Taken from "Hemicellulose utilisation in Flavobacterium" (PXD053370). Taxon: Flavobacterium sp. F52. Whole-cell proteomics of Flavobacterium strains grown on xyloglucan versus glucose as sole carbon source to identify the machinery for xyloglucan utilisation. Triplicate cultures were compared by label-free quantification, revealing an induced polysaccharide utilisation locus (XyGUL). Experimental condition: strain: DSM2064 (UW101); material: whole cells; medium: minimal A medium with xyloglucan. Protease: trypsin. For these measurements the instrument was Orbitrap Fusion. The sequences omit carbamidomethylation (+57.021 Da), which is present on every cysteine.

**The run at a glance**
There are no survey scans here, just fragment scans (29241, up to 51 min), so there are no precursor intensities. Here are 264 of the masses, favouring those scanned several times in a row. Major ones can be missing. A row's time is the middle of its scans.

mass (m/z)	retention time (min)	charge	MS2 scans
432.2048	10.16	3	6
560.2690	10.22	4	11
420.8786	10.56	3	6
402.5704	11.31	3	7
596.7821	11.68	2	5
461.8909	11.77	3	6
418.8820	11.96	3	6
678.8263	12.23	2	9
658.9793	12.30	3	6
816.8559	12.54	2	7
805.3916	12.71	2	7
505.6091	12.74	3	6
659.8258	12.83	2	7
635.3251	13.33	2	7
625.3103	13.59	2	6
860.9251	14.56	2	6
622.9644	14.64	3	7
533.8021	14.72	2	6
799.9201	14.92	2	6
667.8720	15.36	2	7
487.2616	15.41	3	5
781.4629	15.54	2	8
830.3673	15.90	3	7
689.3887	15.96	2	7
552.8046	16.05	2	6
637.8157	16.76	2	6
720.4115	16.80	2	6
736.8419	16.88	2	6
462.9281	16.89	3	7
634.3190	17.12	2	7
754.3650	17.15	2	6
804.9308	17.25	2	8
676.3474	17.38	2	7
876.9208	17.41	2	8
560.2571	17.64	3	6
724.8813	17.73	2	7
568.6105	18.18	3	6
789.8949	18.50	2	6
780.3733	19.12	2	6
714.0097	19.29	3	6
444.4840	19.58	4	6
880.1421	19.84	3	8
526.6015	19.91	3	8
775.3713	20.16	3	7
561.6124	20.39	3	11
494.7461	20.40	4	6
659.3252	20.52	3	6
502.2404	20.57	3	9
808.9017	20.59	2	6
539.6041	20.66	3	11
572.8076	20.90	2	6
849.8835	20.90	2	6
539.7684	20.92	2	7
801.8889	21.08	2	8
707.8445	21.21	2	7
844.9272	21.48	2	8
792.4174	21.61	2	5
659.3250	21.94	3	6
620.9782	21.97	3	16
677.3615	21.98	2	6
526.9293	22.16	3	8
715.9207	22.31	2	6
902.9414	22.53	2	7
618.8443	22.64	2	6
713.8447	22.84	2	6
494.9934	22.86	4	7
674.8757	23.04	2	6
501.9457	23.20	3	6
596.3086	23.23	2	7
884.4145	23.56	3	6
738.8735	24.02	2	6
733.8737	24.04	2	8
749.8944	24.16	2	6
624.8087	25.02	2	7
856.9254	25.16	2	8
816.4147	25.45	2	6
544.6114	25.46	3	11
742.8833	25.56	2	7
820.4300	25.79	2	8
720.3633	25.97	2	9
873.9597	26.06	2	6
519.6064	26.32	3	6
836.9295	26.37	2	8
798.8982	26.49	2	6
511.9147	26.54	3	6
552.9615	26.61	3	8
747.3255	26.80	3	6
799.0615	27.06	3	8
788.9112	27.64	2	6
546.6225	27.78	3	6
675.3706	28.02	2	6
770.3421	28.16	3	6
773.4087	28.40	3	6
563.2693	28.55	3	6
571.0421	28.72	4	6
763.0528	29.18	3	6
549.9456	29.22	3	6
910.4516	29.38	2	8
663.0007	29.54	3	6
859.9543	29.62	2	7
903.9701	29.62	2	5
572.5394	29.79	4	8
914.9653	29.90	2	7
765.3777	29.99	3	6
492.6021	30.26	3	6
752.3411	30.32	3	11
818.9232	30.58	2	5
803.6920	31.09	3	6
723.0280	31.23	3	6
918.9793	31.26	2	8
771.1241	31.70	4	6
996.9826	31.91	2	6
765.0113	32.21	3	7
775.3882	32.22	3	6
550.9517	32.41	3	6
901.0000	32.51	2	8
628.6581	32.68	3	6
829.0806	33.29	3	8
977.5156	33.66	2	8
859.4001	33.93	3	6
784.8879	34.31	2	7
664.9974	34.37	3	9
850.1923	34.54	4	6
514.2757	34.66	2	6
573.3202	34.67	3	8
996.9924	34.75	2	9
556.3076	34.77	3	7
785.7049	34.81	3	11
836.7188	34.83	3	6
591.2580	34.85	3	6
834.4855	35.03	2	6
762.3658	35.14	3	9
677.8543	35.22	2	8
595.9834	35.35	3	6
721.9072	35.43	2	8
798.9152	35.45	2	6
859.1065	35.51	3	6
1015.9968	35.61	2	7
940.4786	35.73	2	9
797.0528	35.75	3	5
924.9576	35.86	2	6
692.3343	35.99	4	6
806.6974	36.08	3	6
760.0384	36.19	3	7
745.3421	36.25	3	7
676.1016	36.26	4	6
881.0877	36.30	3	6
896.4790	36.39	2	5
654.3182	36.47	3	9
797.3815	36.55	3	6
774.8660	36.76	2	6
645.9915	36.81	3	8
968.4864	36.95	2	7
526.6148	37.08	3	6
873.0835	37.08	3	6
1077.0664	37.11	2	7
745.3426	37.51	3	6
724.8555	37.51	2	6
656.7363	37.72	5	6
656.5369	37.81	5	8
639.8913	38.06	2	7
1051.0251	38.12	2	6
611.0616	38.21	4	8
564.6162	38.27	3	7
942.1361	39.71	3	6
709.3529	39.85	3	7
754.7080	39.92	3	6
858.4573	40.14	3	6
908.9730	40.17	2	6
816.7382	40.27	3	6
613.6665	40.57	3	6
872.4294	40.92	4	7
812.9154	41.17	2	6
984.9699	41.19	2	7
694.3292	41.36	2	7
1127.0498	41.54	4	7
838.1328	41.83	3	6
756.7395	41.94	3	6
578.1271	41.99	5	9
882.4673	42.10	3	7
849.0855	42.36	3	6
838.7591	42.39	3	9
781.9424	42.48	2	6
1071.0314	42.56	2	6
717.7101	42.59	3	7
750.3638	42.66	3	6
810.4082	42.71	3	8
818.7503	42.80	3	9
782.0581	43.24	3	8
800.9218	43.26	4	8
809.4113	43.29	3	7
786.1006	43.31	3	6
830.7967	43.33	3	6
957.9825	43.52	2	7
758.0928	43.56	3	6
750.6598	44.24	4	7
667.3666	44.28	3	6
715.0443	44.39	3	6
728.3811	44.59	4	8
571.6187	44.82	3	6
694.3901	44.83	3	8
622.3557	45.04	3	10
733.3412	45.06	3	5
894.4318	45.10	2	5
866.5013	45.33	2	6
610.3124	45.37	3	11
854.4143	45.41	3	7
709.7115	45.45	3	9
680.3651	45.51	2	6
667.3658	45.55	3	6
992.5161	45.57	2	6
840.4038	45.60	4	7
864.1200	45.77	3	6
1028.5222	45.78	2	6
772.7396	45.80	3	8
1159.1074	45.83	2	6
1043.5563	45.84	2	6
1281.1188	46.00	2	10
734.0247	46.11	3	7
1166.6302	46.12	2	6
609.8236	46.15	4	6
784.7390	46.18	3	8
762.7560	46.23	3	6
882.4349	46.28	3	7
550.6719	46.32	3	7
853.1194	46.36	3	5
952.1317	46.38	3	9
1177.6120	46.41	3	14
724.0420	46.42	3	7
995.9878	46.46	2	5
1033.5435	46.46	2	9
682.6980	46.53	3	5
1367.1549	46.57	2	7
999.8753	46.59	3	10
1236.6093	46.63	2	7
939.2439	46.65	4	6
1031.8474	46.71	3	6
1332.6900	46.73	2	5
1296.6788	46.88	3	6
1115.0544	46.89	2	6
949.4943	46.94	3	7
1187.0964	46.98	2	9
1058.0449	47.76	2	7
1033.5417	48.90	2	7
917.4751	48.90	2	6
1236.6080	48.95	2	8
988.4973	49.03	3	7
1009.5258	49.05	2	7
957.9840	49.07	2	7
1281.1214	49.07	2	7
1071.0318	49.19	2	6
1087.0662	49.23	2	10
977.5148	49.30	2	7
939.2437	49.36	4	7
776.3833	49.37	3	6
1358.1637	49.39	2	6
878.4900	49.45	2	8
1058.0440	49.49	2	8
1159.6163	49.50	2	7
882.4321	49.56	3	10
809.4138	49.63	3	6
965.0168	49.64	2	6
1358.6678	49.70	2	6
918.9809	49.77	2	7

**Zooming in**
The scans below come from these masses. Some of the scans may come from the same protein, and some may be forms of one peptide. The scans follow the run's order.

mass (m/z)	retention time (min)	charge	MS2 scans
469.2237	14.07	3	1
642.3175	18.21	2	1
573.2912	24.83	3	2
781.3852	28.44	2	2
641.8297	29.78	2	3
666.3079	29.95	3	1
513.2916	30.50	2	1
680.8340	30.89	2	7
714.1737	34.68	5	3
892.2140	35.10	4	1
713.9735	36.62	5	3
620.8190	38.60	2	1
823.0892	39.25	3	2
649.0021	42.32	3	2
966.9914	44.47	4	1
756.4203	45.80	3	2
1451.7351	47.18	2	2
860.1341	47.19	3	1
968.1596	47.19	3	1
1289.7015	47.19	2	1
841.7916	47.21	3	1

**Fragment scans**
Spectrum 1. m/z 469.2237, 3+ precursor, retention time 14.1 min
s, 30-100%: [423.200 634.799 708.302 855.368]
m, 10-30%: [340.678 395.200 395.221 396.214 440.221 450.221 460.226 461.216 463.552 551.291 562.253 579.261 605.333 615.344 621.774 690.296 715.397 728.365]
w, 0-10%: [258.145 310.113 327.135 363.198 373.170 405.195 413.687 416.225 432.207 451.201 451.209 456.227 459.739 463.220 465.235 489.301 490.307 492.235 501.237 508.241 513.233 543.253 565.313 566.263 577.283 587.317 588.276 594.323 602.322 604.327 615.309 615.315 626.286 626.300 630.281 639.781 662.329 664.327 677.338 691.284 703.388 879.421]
Likeliest peptide: HN(deam)GIKFEESSEK - 0.99
Peak assignments: 708.30 [y6] | 423.20 [b4] | 634.80 [y11^2+] | 855.37 [y7] | 579.26 [y5] | 690.30 [y6-18] | 450.22 [y4] | 463.55 [prec-17^3+] | 551.29 [b5] | 395.20 [a4] | 621.77 [b11-17^2+] | 340.68 [b6-18^2+] | 577.28 [y10^2+] | 310.11 [b3] | 463.22 [prec-18^3+] | 626.29 [y11-17^2+] | 691.28 [y6-17] | 630.28 [b11^2+] | 405.20 [b4-18] | 432.21 [y4-18] | 513.23 [b9-18^2+] | 492.24 [y8^2+] | 258.15 [y2-18]

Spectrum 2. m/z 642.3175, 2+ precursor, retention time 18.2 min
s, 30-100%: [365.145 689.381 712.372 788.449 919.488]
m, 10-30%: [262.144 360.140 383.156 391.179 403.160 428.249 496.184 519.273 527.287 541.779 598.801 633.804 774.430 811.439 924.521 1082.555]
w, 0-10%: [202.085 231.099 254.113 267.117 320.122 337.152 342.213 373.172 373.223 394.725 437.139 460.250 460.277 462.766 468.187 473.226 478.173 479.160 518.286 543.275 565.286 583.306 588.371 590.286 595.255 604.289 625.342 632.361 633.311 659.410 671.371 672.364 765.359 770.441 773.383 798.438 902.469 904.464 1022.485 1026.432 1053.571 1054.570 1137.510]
Likeliest peptide: SNYMVGLKEDK - 0.99
Peak assignments: 689.38 [y6] | 788.45 [y7] | 919.49 [y8] | 365.15 [b3] | 519.27 [y4] | 633.80 [prec-17^2+] | 1082.56 [y9] | 541.78 [y9^2+] | 391.18 [y3] | 496.18 [b4] | 598.80 [y10^2+] | 428.25 [GLKE internal] | 262.14 [y2] | 671.37 [y6-18] | 337.15 [a3] | 632.36 [y5] | 202.09 [b2] | 460.25 [y8^2+] | 373.17 [y3-18] | 770.44 [y7-18] | 633.31 [prec-18^2+] | 478.17 [b4-18] | 479.16 [b4-17] | 765.36 [b7] | 590.29 [y10-17^2+] | 394.73 [y7^2+] | 595.26 [b5] | 672.36 [y6-17] | 902.47 [y8-17] | 1137.51 [b10] | 468.19 [a4] | 1022.49 [b9]
Probable co-eluting peptide: TEELVSHAIER [z=2] - 231.10 [b2] | 360.14 [b3] | 473.23 [b4] | 625.34 [y5] | 712.37 [y6] | 811.44 [y7] | 924.52 [y8] | 1053.57 [y9]

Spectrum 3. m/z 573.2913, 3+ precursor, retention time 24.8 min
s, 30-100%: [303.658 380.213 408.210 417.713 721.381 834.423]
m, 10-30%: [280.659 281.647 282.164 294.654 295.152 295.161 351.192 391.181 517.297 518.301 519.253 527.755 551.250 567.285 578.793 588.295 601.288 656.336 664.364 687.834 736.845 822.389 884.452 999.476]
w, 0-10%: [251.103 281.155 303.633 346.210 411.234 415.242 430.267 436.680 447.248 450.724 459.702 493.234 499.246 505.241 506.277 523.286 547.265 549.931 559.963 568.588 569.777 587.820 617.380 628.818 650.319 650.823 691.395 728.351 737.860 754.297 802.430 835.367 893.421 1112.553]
Likeliest peptide: RNHPTIDYGFVGDVK - 0.99
Peak assignments: 408.21 [b3] | 721.38 [y7] | 417.71 [b7^2+] | 380.21 [a3] | 303.66 [b5^2+] | 834.42 [b7] | 601.29 [b10^2+] | 567.29 [prec-18^3+] | 294.65 [b5-18^2+] | 999.48 [y9] | 664.36 [y6] | 391.18 [b3-17] | 736.85 [b13^2+] | 588.30 [b5-18] | 884.45 [y8] | 527.76 [b9^2+] | 351.19 [b6-18^2+] | 517.30 [y5] | 1112.55 [y10] | 650.82 [b11^2+] | 499.25 [b8^2+]

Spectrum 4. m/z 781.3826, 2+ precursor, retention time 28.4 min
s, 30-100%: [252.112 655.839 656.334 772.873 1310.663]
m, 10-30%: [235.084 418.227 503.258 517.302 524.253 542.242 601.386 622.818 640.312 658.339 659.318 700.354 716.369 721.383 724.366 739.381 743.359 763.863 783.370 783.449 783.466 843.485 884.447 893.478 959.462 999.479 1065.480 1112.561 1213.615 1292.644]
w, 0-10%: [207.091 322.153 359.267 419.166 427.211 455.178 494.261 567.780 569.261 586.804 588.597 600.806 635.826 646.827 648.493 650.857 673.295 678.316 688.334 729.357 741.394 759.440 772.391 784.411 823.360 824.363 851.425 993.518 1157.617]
Compared with scan 3, this peptide measures about 156.10 Da lighter. The peaks in common include scan 3's y5, y7, y8, y9 and y10. Moved by the same mass: that scan's b3 to 252.11 (b2 here), b7 to 678.32 (b6 here).
Likeliest peptide: NHPTIDYGFVGDVK - 0.99
Peak assignments: 252.11 [b2] | 772.87 [prec-17^2+] | 1310.66 [y12] | 655.84 [y12^2+] | 235.08 [b2-17] | 884.45 [y8] | 999.48 [y9] | 724.37 [y13^2+] | 721.38 [y7] | 1213.62 [y11] | 418.23 [y4] | 517.30 [y5] | 1112.56 [y10] | 1292.64 [y12-18] | 772.39 [prec-18^2+] | 824.36 [b7-17] | 823.36 [b7-18] | 646.83 [y12-18^2+] | 678.32 [b6]

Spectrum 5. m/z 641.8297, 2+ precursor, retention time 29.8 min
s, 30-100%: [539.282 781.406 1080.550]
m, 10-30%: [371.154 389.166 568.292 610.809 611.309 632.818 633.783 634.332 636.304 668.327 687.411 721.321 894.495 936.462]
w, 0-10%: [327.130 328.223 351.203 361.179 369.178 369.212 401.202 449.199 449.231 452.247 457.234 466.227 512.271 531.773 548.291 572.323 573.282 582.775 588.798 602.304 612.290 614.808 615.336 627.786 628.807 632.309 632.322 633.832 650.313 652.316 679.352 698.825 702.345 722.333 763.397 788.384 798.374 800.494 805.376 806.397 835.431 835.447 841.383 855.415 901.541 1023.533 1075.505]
Likeliest peptide: TTGEILESTFGK - 0.99
Peak assignments: 781.41 [y7] | 1080.55 [y10] | 539.28 [y5] | 894.50 [y8] | 668.33 [y6] | 632.82 [prec-18^2+] | 389.17 [b4] | 371.15 [b4-18] | 1023.53 [y9] | 351.20 [y3] | 401.20 [TGEI internal] | 531.77 [y10-18^2+] | 650.31 [y6-18] | 763.40 [y7-18] | 615.34 [b6] | 452.25 [y4] | 512.27 [y9^2+]

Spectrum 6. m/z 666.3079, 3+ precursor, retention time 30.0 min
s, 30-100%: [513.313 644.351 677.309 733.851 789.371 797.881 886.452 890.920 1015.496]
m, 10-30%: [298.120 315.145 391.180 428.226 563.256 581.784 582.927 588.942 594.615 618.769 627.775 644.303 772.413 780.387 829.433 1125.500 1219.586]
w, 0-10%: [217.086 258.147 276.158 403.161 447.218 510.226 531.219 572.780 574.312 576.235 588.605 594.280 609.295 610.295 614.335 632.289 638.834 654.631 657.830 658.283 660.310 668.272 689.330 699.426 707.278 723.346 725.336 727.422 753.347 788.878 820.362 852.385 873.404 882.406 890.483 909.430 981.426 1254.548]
Likeliest peptide: SEWQLVESEENFKDEK - 0.99
Peak assignments: 733.85 [y12^2+] | 677.31 [y11^2+] | 797.88 [y13^2+] | 890.92 [y14^2+] | 789.37 [y13-17^2+] | 627.78 [y10^2+] | 563.26 [y9^2+] | 315.15 [WQ internal] | 618.77 [y10-18^2+] | 594.62 [y14^3+ isotope] | 644.30 [b5] | 428.23 [WQL internal] | 780.39 [y6] | 1125.50 [y9] | 391.18 [y3] | 882.41 [y14-17^2+] | 594.28 [y14^3+] | 531.22 [b4] | 276.16 [y2] | 788.88 [y13-18^2+] | 909.43 [y7] | 1254.55 [y10] | 403.16 [b3] | 852.39 [b14-18^2+] | 725.34 [y12-17^2+] | 660.31 [prec-18^3+] | 258.15 [y2-18]
Probable co-eluting peptide: IGFEGGQMPLQR [z=2] - 513.31 [y4] | 644.35 [y5] | 772.41 [y6] | 820.36 [b8] | 829.43 [y7] | 886.45 [y8] | 1015.50 [y9] | 1219.59 [y11]

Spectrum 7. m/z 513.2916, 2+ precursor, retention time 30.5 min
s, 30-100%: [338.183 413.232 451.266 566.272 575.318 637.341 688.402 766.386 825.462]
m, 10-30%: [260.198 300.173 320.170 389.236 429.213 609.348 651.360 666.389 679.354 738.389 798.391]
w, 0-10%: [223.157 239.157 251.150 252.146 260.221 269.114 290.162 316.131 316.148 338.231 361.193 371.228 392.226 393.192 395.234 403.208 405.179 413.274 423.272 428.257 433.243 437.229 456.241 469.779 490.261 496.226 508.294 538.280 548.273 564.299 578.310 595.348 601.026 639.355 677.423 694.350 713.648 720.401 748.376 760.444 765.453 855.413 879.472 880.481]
Likeliest peptide: SLHLWEIK - 0.99
Peak assignments: 688.40 [y5] | 766.39 [b6] | 413.23 [y6^2+] | 338.18 [b3] | 575.32 [y4] | 566.27 [HLWE internal] | 451.27 [b4] | 825.46 [y6] | 637.34 [b5] | 429.21 [LWE internal] | 260.20 [y2] | 320.17 [b3-18] | 738.39 [a6] | 389.24 [y3] | 609.35 [a5] | 748.38 [b6-18] | 423.27 [a4] | 316.13 [WE internal] | 371.23 [y3-18] | 223.16 [LH-28 internal] | 469.78 [y7^2+] | 437.23 [HLW internal] | 251.15 [LH internal] | 879.47 [b7]

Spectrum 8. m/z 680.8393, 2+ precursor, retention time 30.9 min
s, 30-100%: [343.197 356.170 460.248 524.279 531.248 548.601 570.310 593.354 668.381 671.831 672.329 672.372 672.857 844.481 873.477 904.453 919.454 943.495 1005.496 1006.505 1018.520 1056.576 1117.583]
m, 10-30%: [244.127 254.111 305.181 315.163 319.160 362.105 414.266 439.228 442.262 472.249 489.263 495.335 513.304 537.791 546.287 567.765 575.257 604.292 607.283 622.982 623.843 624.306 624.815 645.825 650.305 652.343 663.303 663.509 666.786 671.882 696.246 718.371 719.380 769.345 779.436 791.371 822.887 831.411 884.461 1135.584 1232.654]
Likeliest peptide: AHFTWATQVGDK - 0.90
Peak assignments: 904.45 [y8] | 1006.51 [y9 isotope] | 356.17 [b3] | 1005.50 [y9] | 671.83 [prec-18^2+] | 244.13 [y2-18] | 315.16 [y6-18^2+] | 546.29 [y5] | 319.16 [y3] | 718.37 [y7]
Probable co-eluting peptide: DKVVALMDDLNK [z=2] - 343.20 [b3] | 442.26 [b4] | 489.26 [y4] | 513.30 [b5] | 604.29 [y5] | 919.45 [y8] | 1018.52 [y9] | 1117.58 [y10]

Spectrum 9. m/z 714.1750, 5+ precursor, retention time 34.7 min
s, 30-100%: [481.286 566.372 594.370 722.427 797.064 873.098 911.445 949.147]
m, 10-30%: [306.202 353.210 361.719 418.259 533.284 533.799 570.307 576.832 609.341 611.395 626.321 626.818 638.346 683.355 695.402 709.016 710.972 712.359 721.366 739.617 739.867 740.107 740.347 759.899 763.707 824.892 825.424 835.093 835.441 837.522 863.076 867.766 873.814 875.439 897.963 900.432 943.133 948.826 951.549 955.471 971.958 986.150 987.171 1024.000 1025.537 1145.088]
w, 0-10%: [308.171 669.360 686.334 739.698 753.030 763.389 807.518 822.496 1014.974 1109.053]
Likeliest peptide: IRPNIQLDDITAGIHN(deam)NYELHLEQVEQHKK - 0.75; IRPNIQLDDITAGIHNN(deam)YELHLEQVEQHKK - 0.15
The peaks do not settle the modification site.
Peak assignments under the best match: 594.37 [b5] | 722.43 [b6] | 797.06 [y20^3+] | 911.45 [y23^3+] | 873.10 [y22^3+] | 481.29 [b4] | 949.15 [y24^3+] | 566.37 [a5] | 1024.00 [y16^2+] | 361.72 [b6^2+] | 1025.54 [y8] | 353.21 [b6-17^2+] | 418.26 [b7^2+] | 533.28 [b9^2+] | 955.47 [y15^2+] | 638.35 [y10^2+] | 897.96 [y14^2+] | 763.39 [y19^3+] | 669.36 [y5] | 739.70 [y18^3+] | 1109.05 [y18^2+] | 308.17 [GIH internal]

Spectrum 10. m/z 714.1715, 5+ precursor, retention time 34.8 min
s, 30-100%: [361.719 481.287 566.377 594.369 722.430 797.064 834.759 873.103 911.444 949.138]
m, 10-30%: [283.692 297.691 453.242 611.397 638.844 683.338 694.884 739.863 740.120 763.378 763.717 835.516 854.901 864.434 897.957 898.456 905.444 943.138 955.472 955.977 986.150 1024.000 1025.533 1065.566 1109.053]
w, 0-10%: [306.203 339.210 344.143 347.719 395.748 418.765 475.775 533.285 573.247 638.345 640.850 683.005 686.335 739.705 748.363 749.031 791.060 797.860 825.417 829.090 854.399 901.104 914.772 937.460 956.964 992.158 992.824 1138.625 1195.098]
Likeliest peptide: IRPNIQLDDITAGIHN(deam)NYELHLEQVEQHKK - 0.70; IRPNIQLDDITAGIHNN(deam)YELHLEQVEQHKK - 0.30
The peaks do not settle the modification site.
Peak assignments under the best match: 594.37 [b5] | 481.29 [b4] | 722.43 [b6] | 911.44 [y23^3+] | 797.06 [y20^3+] | 949.14 [y24^3+] | 873.10 [y22^3+] | 566.38 [a5] | 361.72 [b6^2+] | 834.76 [y21^3+] | 763.72 [y19^3+ isotope] | 955.98 [y15^2+ isotope] | 1024.00 [y16^2+] | 1025.53 [y8] | 955.47 [y15^2+] | 1065.57 [b9] | 694.88 [y11^2+] | 683.34 [y16^3+ isotope] | 453.24 [PNIQ internal] | 898.46 [y14^2+ isotope] | 1109.05 [y18^2+] | 763.38 [y19^3+] | 638.84 [y10^2+ isotope] | 835.52 [b7] | 897.96 [y14^2+] | 297.69 [b5^2+] | 344.14 [LDD internal] | 533.29 [b9^2+] | 739.71 [y18^3+] | 638.35 [y10^2+] | 1138.63 [y9] | 1195.10 [y20^2+] | 683.01 [y16^3+] | 475.78 [b8^2+]

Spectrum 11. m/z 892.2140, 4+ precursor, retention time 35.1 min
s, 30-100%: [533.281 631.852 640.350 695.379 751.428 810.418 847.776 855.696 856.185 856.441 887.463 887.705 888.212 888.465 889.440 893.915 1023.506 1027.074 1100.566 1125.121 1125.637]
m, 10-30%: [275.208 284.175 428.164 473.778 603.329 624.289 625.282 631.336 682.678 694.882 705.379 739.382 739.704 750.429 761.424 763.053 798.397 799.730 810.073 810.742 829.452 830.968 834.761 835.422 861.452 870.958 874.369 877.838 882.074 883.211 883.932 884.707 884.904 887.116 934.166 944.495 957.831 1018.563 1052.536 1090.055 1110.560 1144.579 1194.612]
Likeliest peptide: IRPNIQLDDITAGIHNNYELHLEQVEQHKK - 0.90
Peak assignments: 887.71 [prec-18^4+] | 533.28 [b9^2+] | 640.35 [b11^2+] | 847.78 [b22^3+] | 889.44 [y14-17^2+] | 631.85 [b11-17^2+] | 695.38 [b13-18^2+] | 1023.51 [y16^2+] | 810.07 [b21^3+] | 682.68 [y16^3+] | 694.88 [y11^2+] | 829.45 [b15^2+] | 739.38 [y18^3+] | 750.43 [y6-18] | 1194.61 [y20^2+] | 763.05 [y19^3+] | 275.21 [y2]

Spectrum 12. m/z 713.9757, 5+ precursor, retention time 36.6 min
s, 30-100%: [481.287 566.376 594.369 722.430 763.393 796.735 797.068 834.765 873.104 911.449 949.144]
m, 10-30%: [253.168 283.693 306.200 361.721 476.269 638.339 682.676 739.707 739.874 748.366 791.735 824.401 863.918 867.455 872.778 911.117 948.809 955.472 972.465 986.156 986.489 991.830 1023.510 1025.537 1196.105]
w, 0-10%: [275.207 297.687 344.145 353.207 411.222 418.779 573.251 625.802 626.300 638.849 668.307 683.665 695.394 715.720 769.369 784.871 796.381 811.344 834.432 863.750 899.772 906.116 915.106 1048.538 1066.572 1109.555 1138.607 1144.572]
The same neutral mass as scan 11, in a different charge state, but 2 min later. The peaks in common include that scan's y2, y16^2+ and y16^3+.
Likeliest peptide: IRPNIQLDDITAGIHNNYELHLEQVEQHKK - 0.90
Peak assignments: 481.29 [b4] | 797.07 [y20^3+ isotope] | 722.43 [b6] | 594.37 [b5] | 796.74 [y20^3+] | 566.38 [a5] | 911.12 [y23^3+] | 872.78 [y22^3+] | 1025.54 [y8] | 361.72 [b6^2+] | 1023.51 [y16^2+] | 638.34 [y10^2+] | 948.81 [y24^3+] | 682.68 [y16^3+] | 253.17 [b2-17] | 1138.61 [y9] | 353.21 [b6-17^2+] | 1048.54 [b9-17] | 834.43 [y21^3+] | 275.21 [y2] | 297.69 [b5^2+] | 344.15 [LDD internal]

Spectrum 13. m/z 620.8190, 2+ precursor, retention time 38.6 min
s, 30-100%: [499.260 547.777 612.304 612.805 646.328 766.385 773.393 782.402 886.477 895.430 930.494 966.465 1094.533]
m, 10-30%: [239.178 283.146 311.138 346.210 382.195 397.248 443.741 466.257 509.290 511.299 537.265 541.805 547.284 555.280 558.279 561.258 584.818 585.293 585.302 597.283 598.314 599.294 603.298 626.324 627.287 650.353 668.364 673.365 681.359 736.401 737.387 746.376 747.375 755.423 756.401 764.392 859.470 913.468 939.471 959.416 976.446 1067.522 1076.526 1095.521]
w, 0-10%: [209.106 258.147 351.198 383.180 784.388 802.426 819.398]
Likeliest peptide: FYALRDEAQK - 0.99
Peak assignments: 930.49 [y8] | 612.81 [prec-17^2+ isotope] | 612.30 [prec-17^2+] | 1094.53 [b9] | 966.47 [b8] | 766.39 [b6] | 895.43 [b7] | 283.15 [a2] | 547.28 [y9^2+] | 913.47 [y8-17] | 859.47 [y7] | 1076.53 [b9-18] | 311.14 [b2] | 346.21 [y3] | 746.38 [y6] | 258.15 [y2-17]

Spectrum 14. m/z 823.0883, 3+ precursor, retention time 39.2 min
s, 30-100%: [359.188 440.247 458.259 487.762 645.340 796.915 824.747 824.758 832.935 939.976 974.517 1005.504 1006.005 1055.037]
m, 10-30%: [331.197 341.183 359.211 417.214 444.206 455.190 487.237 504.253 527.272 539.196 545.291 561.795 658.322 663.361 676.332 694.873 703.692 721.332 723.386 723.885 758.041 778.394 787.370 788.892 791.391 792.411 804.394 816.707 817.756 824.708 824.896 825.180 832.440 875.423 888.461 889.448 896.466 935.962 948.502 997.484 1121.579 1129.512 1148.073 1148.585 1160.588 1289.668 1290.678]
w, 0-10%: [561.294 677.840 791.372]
Likeliest peptide: TASVVMSQAFGVPAFPVDTHIHR - 0.99
Peak assignments: 645.34 [y11^2+] | 1006.01 [y18^2+ isotope] | 1055.04 [y19^2+] | 1005.50 [y18^2+] | 939.98 [y17^2+] | 487.76 [y8^2+] | 974.52 [y8] | 440.25 [b5-18] | 796.92 [y14^2+] | 832.94 [y15^2+ isotope] | 359.19 [b4] | 458.26 [b5] | 832.44 [y15^2+] | 896.47 [y16^2+] | 694.87 [y12^2+] | 723.89 [y13^2+ isotope] | 676.33 [b7] | 658.32 [b7-18] | 723.39 [y13^2+] | 1160.59 [b12-18] | 804.39 [b8] | 1290.68 [y11 isotope] | 331.20 [a4] | 417.21 [SVVM internal] | 341.18 [b4-18] | 787.37 [b8-17] | 545.29 [y4-17] | 1121.58 [y9] | 1148.07 [y21^2+] | 875.42 [b9] | 1289.67 [y11] | 778.39 [y6] | 663.36 [y5] | 561.29 [y9^2+]

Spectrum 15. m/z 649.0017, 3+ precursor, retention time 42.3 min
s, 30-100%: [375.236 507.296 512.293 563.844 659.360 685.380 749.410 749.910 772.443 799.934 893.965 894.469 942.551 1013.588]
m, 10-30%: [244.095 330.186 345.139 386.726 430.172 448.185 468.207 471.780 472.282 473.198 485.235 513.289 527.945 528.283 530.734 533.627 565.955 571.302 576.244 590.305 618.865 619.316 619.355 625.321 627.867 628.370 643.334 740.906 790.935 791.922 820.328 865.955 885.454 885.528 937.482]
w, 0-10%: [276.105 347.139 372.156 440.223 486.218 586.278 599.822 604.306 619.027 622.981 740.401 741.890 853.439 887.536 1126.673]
Likeliest peptide: ASGMTQDQLAGILFHSLR - 0.99
Peak assignments: 659.36 [y5] | 799.93 [y14^2+] | 685.38 [y12^2+] | 772.44 [y6] | 749.91 [y13^2+ isotope] | 942.55 [y8] | 894.47 [y16^2+ isotope] | 1013.59 [y9] | 893.97 [y16^2+] | 512.29 [y4] | 749.41 [y13^2+] | 375.24 [y3] | 507.30 [y9^2+] | 563.84 [y10^2+] | 937.48 [y17^2+] | 625.32 [y17^3+] | 386.73 [y6^2+] | 619.36 [y11-17^2+] | 485.24 [QDQL internal] | 885.45 [y16-17^2+] | 885.53 [y7] | 471.78 [y8^2+] | 448.19 [b5] | 345.14 [TQD internal] | 627.87 [y11^2+] | 330.19 [y5^2+] | 473.20 [TQDQ internal] | 576.24 [b6] | 430.17 [b5-18] | 618.87 [y11-18^2+] | 790.94 [y14-18^2+] | 740.40 [y13-18^2+] | 1126.67 [y10] | 347.14 [b4]

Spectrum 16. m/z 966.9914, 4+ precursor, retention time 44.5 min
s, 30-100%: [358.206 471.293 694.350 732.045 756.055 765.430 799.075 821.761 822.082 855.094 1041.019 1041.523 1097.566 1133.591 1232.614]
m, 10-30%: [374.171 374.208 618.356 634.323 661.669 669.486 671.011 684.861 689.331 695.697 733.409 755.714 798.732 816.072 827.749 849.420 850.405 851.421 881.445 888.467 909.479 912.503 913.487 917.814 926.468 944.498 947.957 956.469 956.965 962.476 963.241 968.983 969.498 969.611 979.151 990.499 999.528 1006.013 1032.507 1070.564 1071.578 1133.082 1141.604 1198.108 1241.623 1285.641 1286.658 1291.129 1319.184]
Likeliest peptide: MPVNPSVHQPMGLLHGGASVALAESVGSAASFFFINPK - 0.90
Peak assignments: 1041.52 [b21^2+ isotope] | 694.35 [b21^3+] | 1097.57 [b22^2+] | 358.21 [y3] | 765.43 [y6] | 1041.02 [b21^2+] | 732.05 [b22^3+] | 471.29 [y4] | 1133.59 [b23^2+ isotope] | 1232.61 [b25-17^2+] | 999.53 [y8] | 755.71 [b23^3+] | 1070.56 [y9] | 827.75 [b25^3+] | 912.50 [y7] | 969.50 [y19-17^2+] | 634.32 [y12-18^2+] | 1133.08 [b23^2+] | 1286.66 [y26-18^2+] | 1032.51 [b21-17^2+] | 1285.64 [y12] | 1319.18 [b27^2+] | 798.73 [b24^3+] | 1141.60 [y10] | 618.36 [y5] | 990.50 [b9] | 962.48 [prec-18^4+]

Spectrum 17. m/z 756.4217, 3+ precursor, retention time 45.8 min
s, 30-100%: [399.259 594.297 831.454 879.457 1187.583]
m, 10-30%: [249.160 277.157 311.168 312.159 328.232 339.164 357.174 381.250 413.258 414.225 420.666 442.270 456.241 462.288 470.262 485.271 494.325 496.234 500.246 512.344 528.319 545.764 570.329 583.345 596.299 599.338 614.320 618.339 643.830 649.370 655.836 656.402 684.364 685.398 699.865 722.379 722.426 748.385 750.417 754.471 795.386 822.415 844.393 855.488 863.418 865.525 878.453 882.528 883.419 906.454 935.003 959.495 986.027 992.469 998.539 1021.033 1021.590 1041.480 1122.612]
Likeliest peptide: LLATLLEAGVVPVFCAITHDK - 0.99
Peak assignments: 594.30 [y10^2+] | 399.26 [b4] | 1187.58 [y10] | 643.83 [y11^2+] | 512.34 [b5] | 500.25 [y4] | 878.45 [y16^2+] | 1021.03 [y19^2+] | 754.47 [b7] | 844.39 [y7] | 357.17 [EAGV internal] | 596.30 [y5-17] | 545.76 [y9^2+] | 750.42 [prec-18^3+] | 882.53 [b9] | 684.36 [y6] | 381.25 [b4-18] | 494.33 [b5-18] | 935.00 [y17^2+] | 496.23 [y8^2+] | 748.39 [y14-18^2+]

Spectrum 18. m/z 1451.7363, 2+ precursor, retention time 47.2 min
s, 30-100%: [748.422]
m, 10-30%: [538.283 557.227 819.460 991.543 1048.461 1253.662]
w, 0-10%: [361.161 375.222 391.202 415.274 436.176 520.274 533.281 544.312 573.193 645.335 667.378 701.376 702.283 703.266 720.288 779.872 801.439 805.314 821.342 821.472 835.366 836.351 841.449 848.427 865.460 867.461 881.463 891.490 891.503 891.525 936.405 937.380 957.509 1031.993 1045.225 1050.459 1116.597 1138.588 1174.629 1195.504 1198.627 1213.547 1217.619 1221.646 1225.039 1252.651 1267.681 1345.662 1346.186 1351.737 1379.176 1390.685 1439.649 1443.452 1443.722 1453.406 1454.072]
Likeliest peptide: NVNNDYTNLYNIIVGGFTAAPLYDIK - 0.90
Peak assignments: 748.42 [y6] | 819.46 [y7] | 538.28 [y4] | 1048.46 [b9] | 991.54 [y9] | 557.23 [b5] | 720.29 [b6] | 375.22 [y3] | 1252.65 [y12] | 821.34 [b7] | 1351.74 [y13] | 702.28 [b6-18] | 520.27 [y4-18] | 703.27 [b6-17] | 801.44 [y7-18]

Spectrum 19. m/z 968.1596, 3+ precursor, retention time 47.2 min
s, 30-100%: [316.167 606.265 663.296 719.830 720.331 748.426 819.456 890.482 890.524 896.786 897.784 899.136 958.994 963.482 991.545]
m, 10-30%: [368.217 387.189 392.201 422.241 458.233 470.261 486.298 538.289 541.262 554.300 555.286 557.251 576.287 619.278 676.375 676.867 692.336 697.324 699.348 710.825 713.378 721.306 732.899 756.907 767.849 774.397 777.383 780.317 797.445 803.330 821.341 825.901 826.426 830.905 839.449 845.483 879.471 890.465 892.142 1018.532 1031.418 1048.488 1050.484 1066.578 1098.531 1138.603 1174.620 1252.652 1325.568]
Same neutral mass as scan 18, in a different charge state and at about the same time. The peaks in common include that scan's b7, y4, y6, y7, y9 and y12.
Likeliest peptide: NVNNDYTNLYNIIVGGFTAAPLYDIK - 0.90
Peak assignments: 748.43 [y6] | 991.55 [y9] | 819.46 [y7] | 890.48 [y8] | 1138.60 [y10] | 732.90 [y14^2+] | 1252.65 [y12] | 1048.49 [b9] | 821.34 [b7] | 538.29 [y4] | 676.38 [y13^2+] | 803.33 [b7-18] | 1325.57 [b11]

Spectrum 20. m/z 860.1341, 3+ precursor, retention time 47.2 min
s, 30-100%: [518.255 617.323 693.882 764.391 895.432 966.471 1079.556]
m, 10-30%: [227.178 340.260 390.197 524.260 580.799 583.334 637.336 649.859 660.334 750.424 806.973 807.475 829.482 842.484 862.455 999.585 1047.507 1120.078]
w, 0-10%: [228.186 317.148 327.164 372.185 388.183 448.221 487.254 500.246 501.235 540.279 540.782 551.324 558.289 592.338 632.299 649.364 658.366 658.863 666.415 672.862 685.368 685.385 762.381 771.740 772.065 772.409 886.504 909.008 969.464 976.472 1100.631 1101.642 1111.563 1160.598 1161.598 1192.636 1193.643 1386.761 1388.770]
Likeliest peptide: LIIPTQYGITTNAIIAMFVQQDK - 0.99
Peak assignments: 966.47 [y8] | 895.43 [y7] | 1079.56 [y9] | 764.39 [y6] | 617.32 [y5] | 518.26 [y4] | 340.26 [b3] | 829.48 [b7] | 1120.08 [y20^2+] | 660.33 [PTQYGI internal] | 999.59 [b9] | 227.18 [b2] | 390.20 [y3] | 886.50 [b8] | 500.25 [y4-18] | 501.24 [y4-17] | 540.78 [y9^2+ isotope] | 1386.76 [b13] | 1193.64 [y10 isotope] | 327.16 [PTQ internal] | 666.42 [b6] | 1101.64 [b10 isotope] | 1192.64 [y10] | 1100.63 [b10] | 540.28 [y9^2+] | 388.18 [TTNA internal] | 1111.56 [y20-17^2+] | 372.19 [y3-18] | 448.22 [y7^2+]

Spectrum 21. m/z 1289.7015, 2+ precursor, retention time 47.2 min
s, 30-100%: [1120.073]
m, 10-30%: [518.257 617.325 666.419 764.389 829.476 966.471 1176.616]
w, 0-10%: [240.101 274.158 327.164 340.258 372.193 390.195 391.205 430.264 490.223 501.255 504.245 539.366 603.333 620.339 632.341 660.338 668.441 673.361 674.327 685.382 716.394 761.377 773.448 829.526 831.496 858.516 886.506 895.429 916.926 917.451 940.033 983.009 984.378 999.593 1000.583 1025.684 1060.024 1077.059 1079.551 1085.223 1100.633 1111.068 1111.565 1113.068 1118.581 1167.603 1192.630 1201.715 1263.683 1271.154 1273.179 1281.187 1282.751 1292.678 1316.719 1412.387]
Same neutral mass as scan 20, in a different charge state and at about the same time. The peaks in common include that scan's y4, y5, y6, y7, y8, y9, y10 and y20^2+.
Likeliest peptide: LIIPTQYGITTNAIIAMFVQQDK - 0.99
Peak assignments: 1120.07 [y20^2+] | 829.48 [b7] | 1176.62 [y21^2+] | 966.47 [y8] | 666.42 [b6] | 764.39 [y6] | 518.26 [y4] | 617.33 [y5] | 895.43 [y7] | 1079.55 [y9] | 999.59 [b9] | 660.34 [PTQYGI internal] | 340.26 [b3] | 886.51 [b8] | 390.20 [y3] | 1281.19 [prec-17^2+] | 1192.63 [y10] | 327.16 [PTQ internal] | 1111.57 [y20-17^2+] | 632.34 [y11^2+] | 1100.63 [b10] | 372.19 [y3-18] | 1111.07 [y20-18^2+] | 1167.60 [y21-18^2+] | 1263.68 [y11]

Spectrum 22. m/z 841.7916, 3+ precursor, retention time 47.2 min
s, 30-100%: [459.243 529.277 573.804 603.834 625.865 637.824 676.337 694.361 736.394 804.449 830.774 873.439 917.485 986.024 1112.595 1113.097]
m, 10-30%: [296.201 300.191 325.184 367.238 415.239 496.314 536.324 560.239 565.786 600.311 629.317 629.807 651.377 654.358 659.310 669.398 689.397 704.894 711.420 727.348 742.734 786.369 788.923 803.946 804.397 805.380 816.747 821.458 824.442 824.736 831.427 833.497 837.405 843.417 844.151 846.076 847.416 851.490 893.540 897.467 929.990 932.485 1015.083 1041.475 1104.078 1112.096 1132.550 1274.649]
Likeliest peptide: LSVPVGLINGWIQQTLQFNNPGK - 0.99
Peak assignments: 1113.10 [y20^2+ isotope] | 529.28 [y5] | 637.82 [y11^2+] | 1112.60 [y20^2+] | 676.34 [y6] | 694.36 [y12^2+] | 986.02 [y17^2+] | 573.80 [y10^2+] | 459.24 [y8^2+] | 917.49 [y8] | 804.40 [y7] | 629.32 [y11-17^2+] | 300.19 [b3] | 496.31 [b5] | 659.31 [y6-17] | 1274.65 [y11] | 1104.08 [y20-17^2+] | 893.54 [b9]

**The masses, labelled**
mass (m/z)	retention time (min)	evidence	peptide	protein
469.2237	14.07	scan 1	HN(deam)GIKFEESSEK	-
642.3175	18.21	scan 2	SNYMVGLKEDK	-
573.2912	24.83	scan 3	RNHPTIDYGFVGDVK	argB
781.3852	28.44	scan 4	NHPTIDYGFVGDVK	argB
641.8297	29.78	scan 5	TTGEILESTFGK	-
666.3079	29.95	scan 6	SEWQLVESEENFKDEK	-
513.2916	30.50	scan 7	SLHLWEIK	Uncharacterized domain 1-containing protein (A0ABY0LTM8)
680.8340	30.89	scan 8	AHFTWATQVGDK	-
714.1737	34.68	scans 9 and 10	IRPNIQLDDITAGIHN(deam)NYELHLEQVEQHKK (site uncertain)	-
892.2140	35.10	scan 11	IRPNIQLDDITAGIHNNYELHLEQVEQHKK	-
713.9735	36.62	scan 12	IRPNIQLDDITAGIHNNYELHLEQVEQHKK	-
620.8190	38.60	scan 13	FYALRDEAQK	-
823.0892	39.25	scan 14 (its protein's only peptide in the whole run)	TASVVMSQAFGVPAFPVDTHIHR	nth (rests on one peptide)
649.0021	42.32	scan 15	ASGMTQDQLAGILFHSLR	-
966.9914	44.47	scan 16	MPVNPSVHQPMGLLHGGASVALAESVGSAASFFFINPK	Uncharacterized domain 1-containing protein (A0ABY0LTM8)
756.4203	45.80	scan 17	LLATLLEAGVVPVFCAITHDK	argB
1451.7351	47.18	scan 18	NVNNDYTNLYNIIVGGFTAAPLYDIK	-
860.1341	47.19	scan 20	LIIPTQYGITTNAIIAMFVQQDK	-
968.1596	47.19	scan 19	NVNNDYTNLYNIIVGGFTAAPLYDIK	-
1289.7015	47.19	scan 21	LIIPTQYGITTNAIIAMFVQQDK	-
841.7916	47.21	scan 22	LSVPVGLINGWIQQTLQFNNPGK	-

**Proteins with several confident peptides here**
- Scans 3, 4 and 17: 3 peptides of Acetylglutamate kinase (argB, A0A444W0B0, Flavobacterium anhuiense). These scans cover residues 111-125 and 131-151 of its 258 residues.
- Scans 7 and 16: 2 peptides of Uncharacterized domain 1-containing protein (SAMN02927916_2724, A0ABY0LTM8, Flavobacterium anhuiense). These scans cover residues 40-77 and 111-118 of its 143 residues.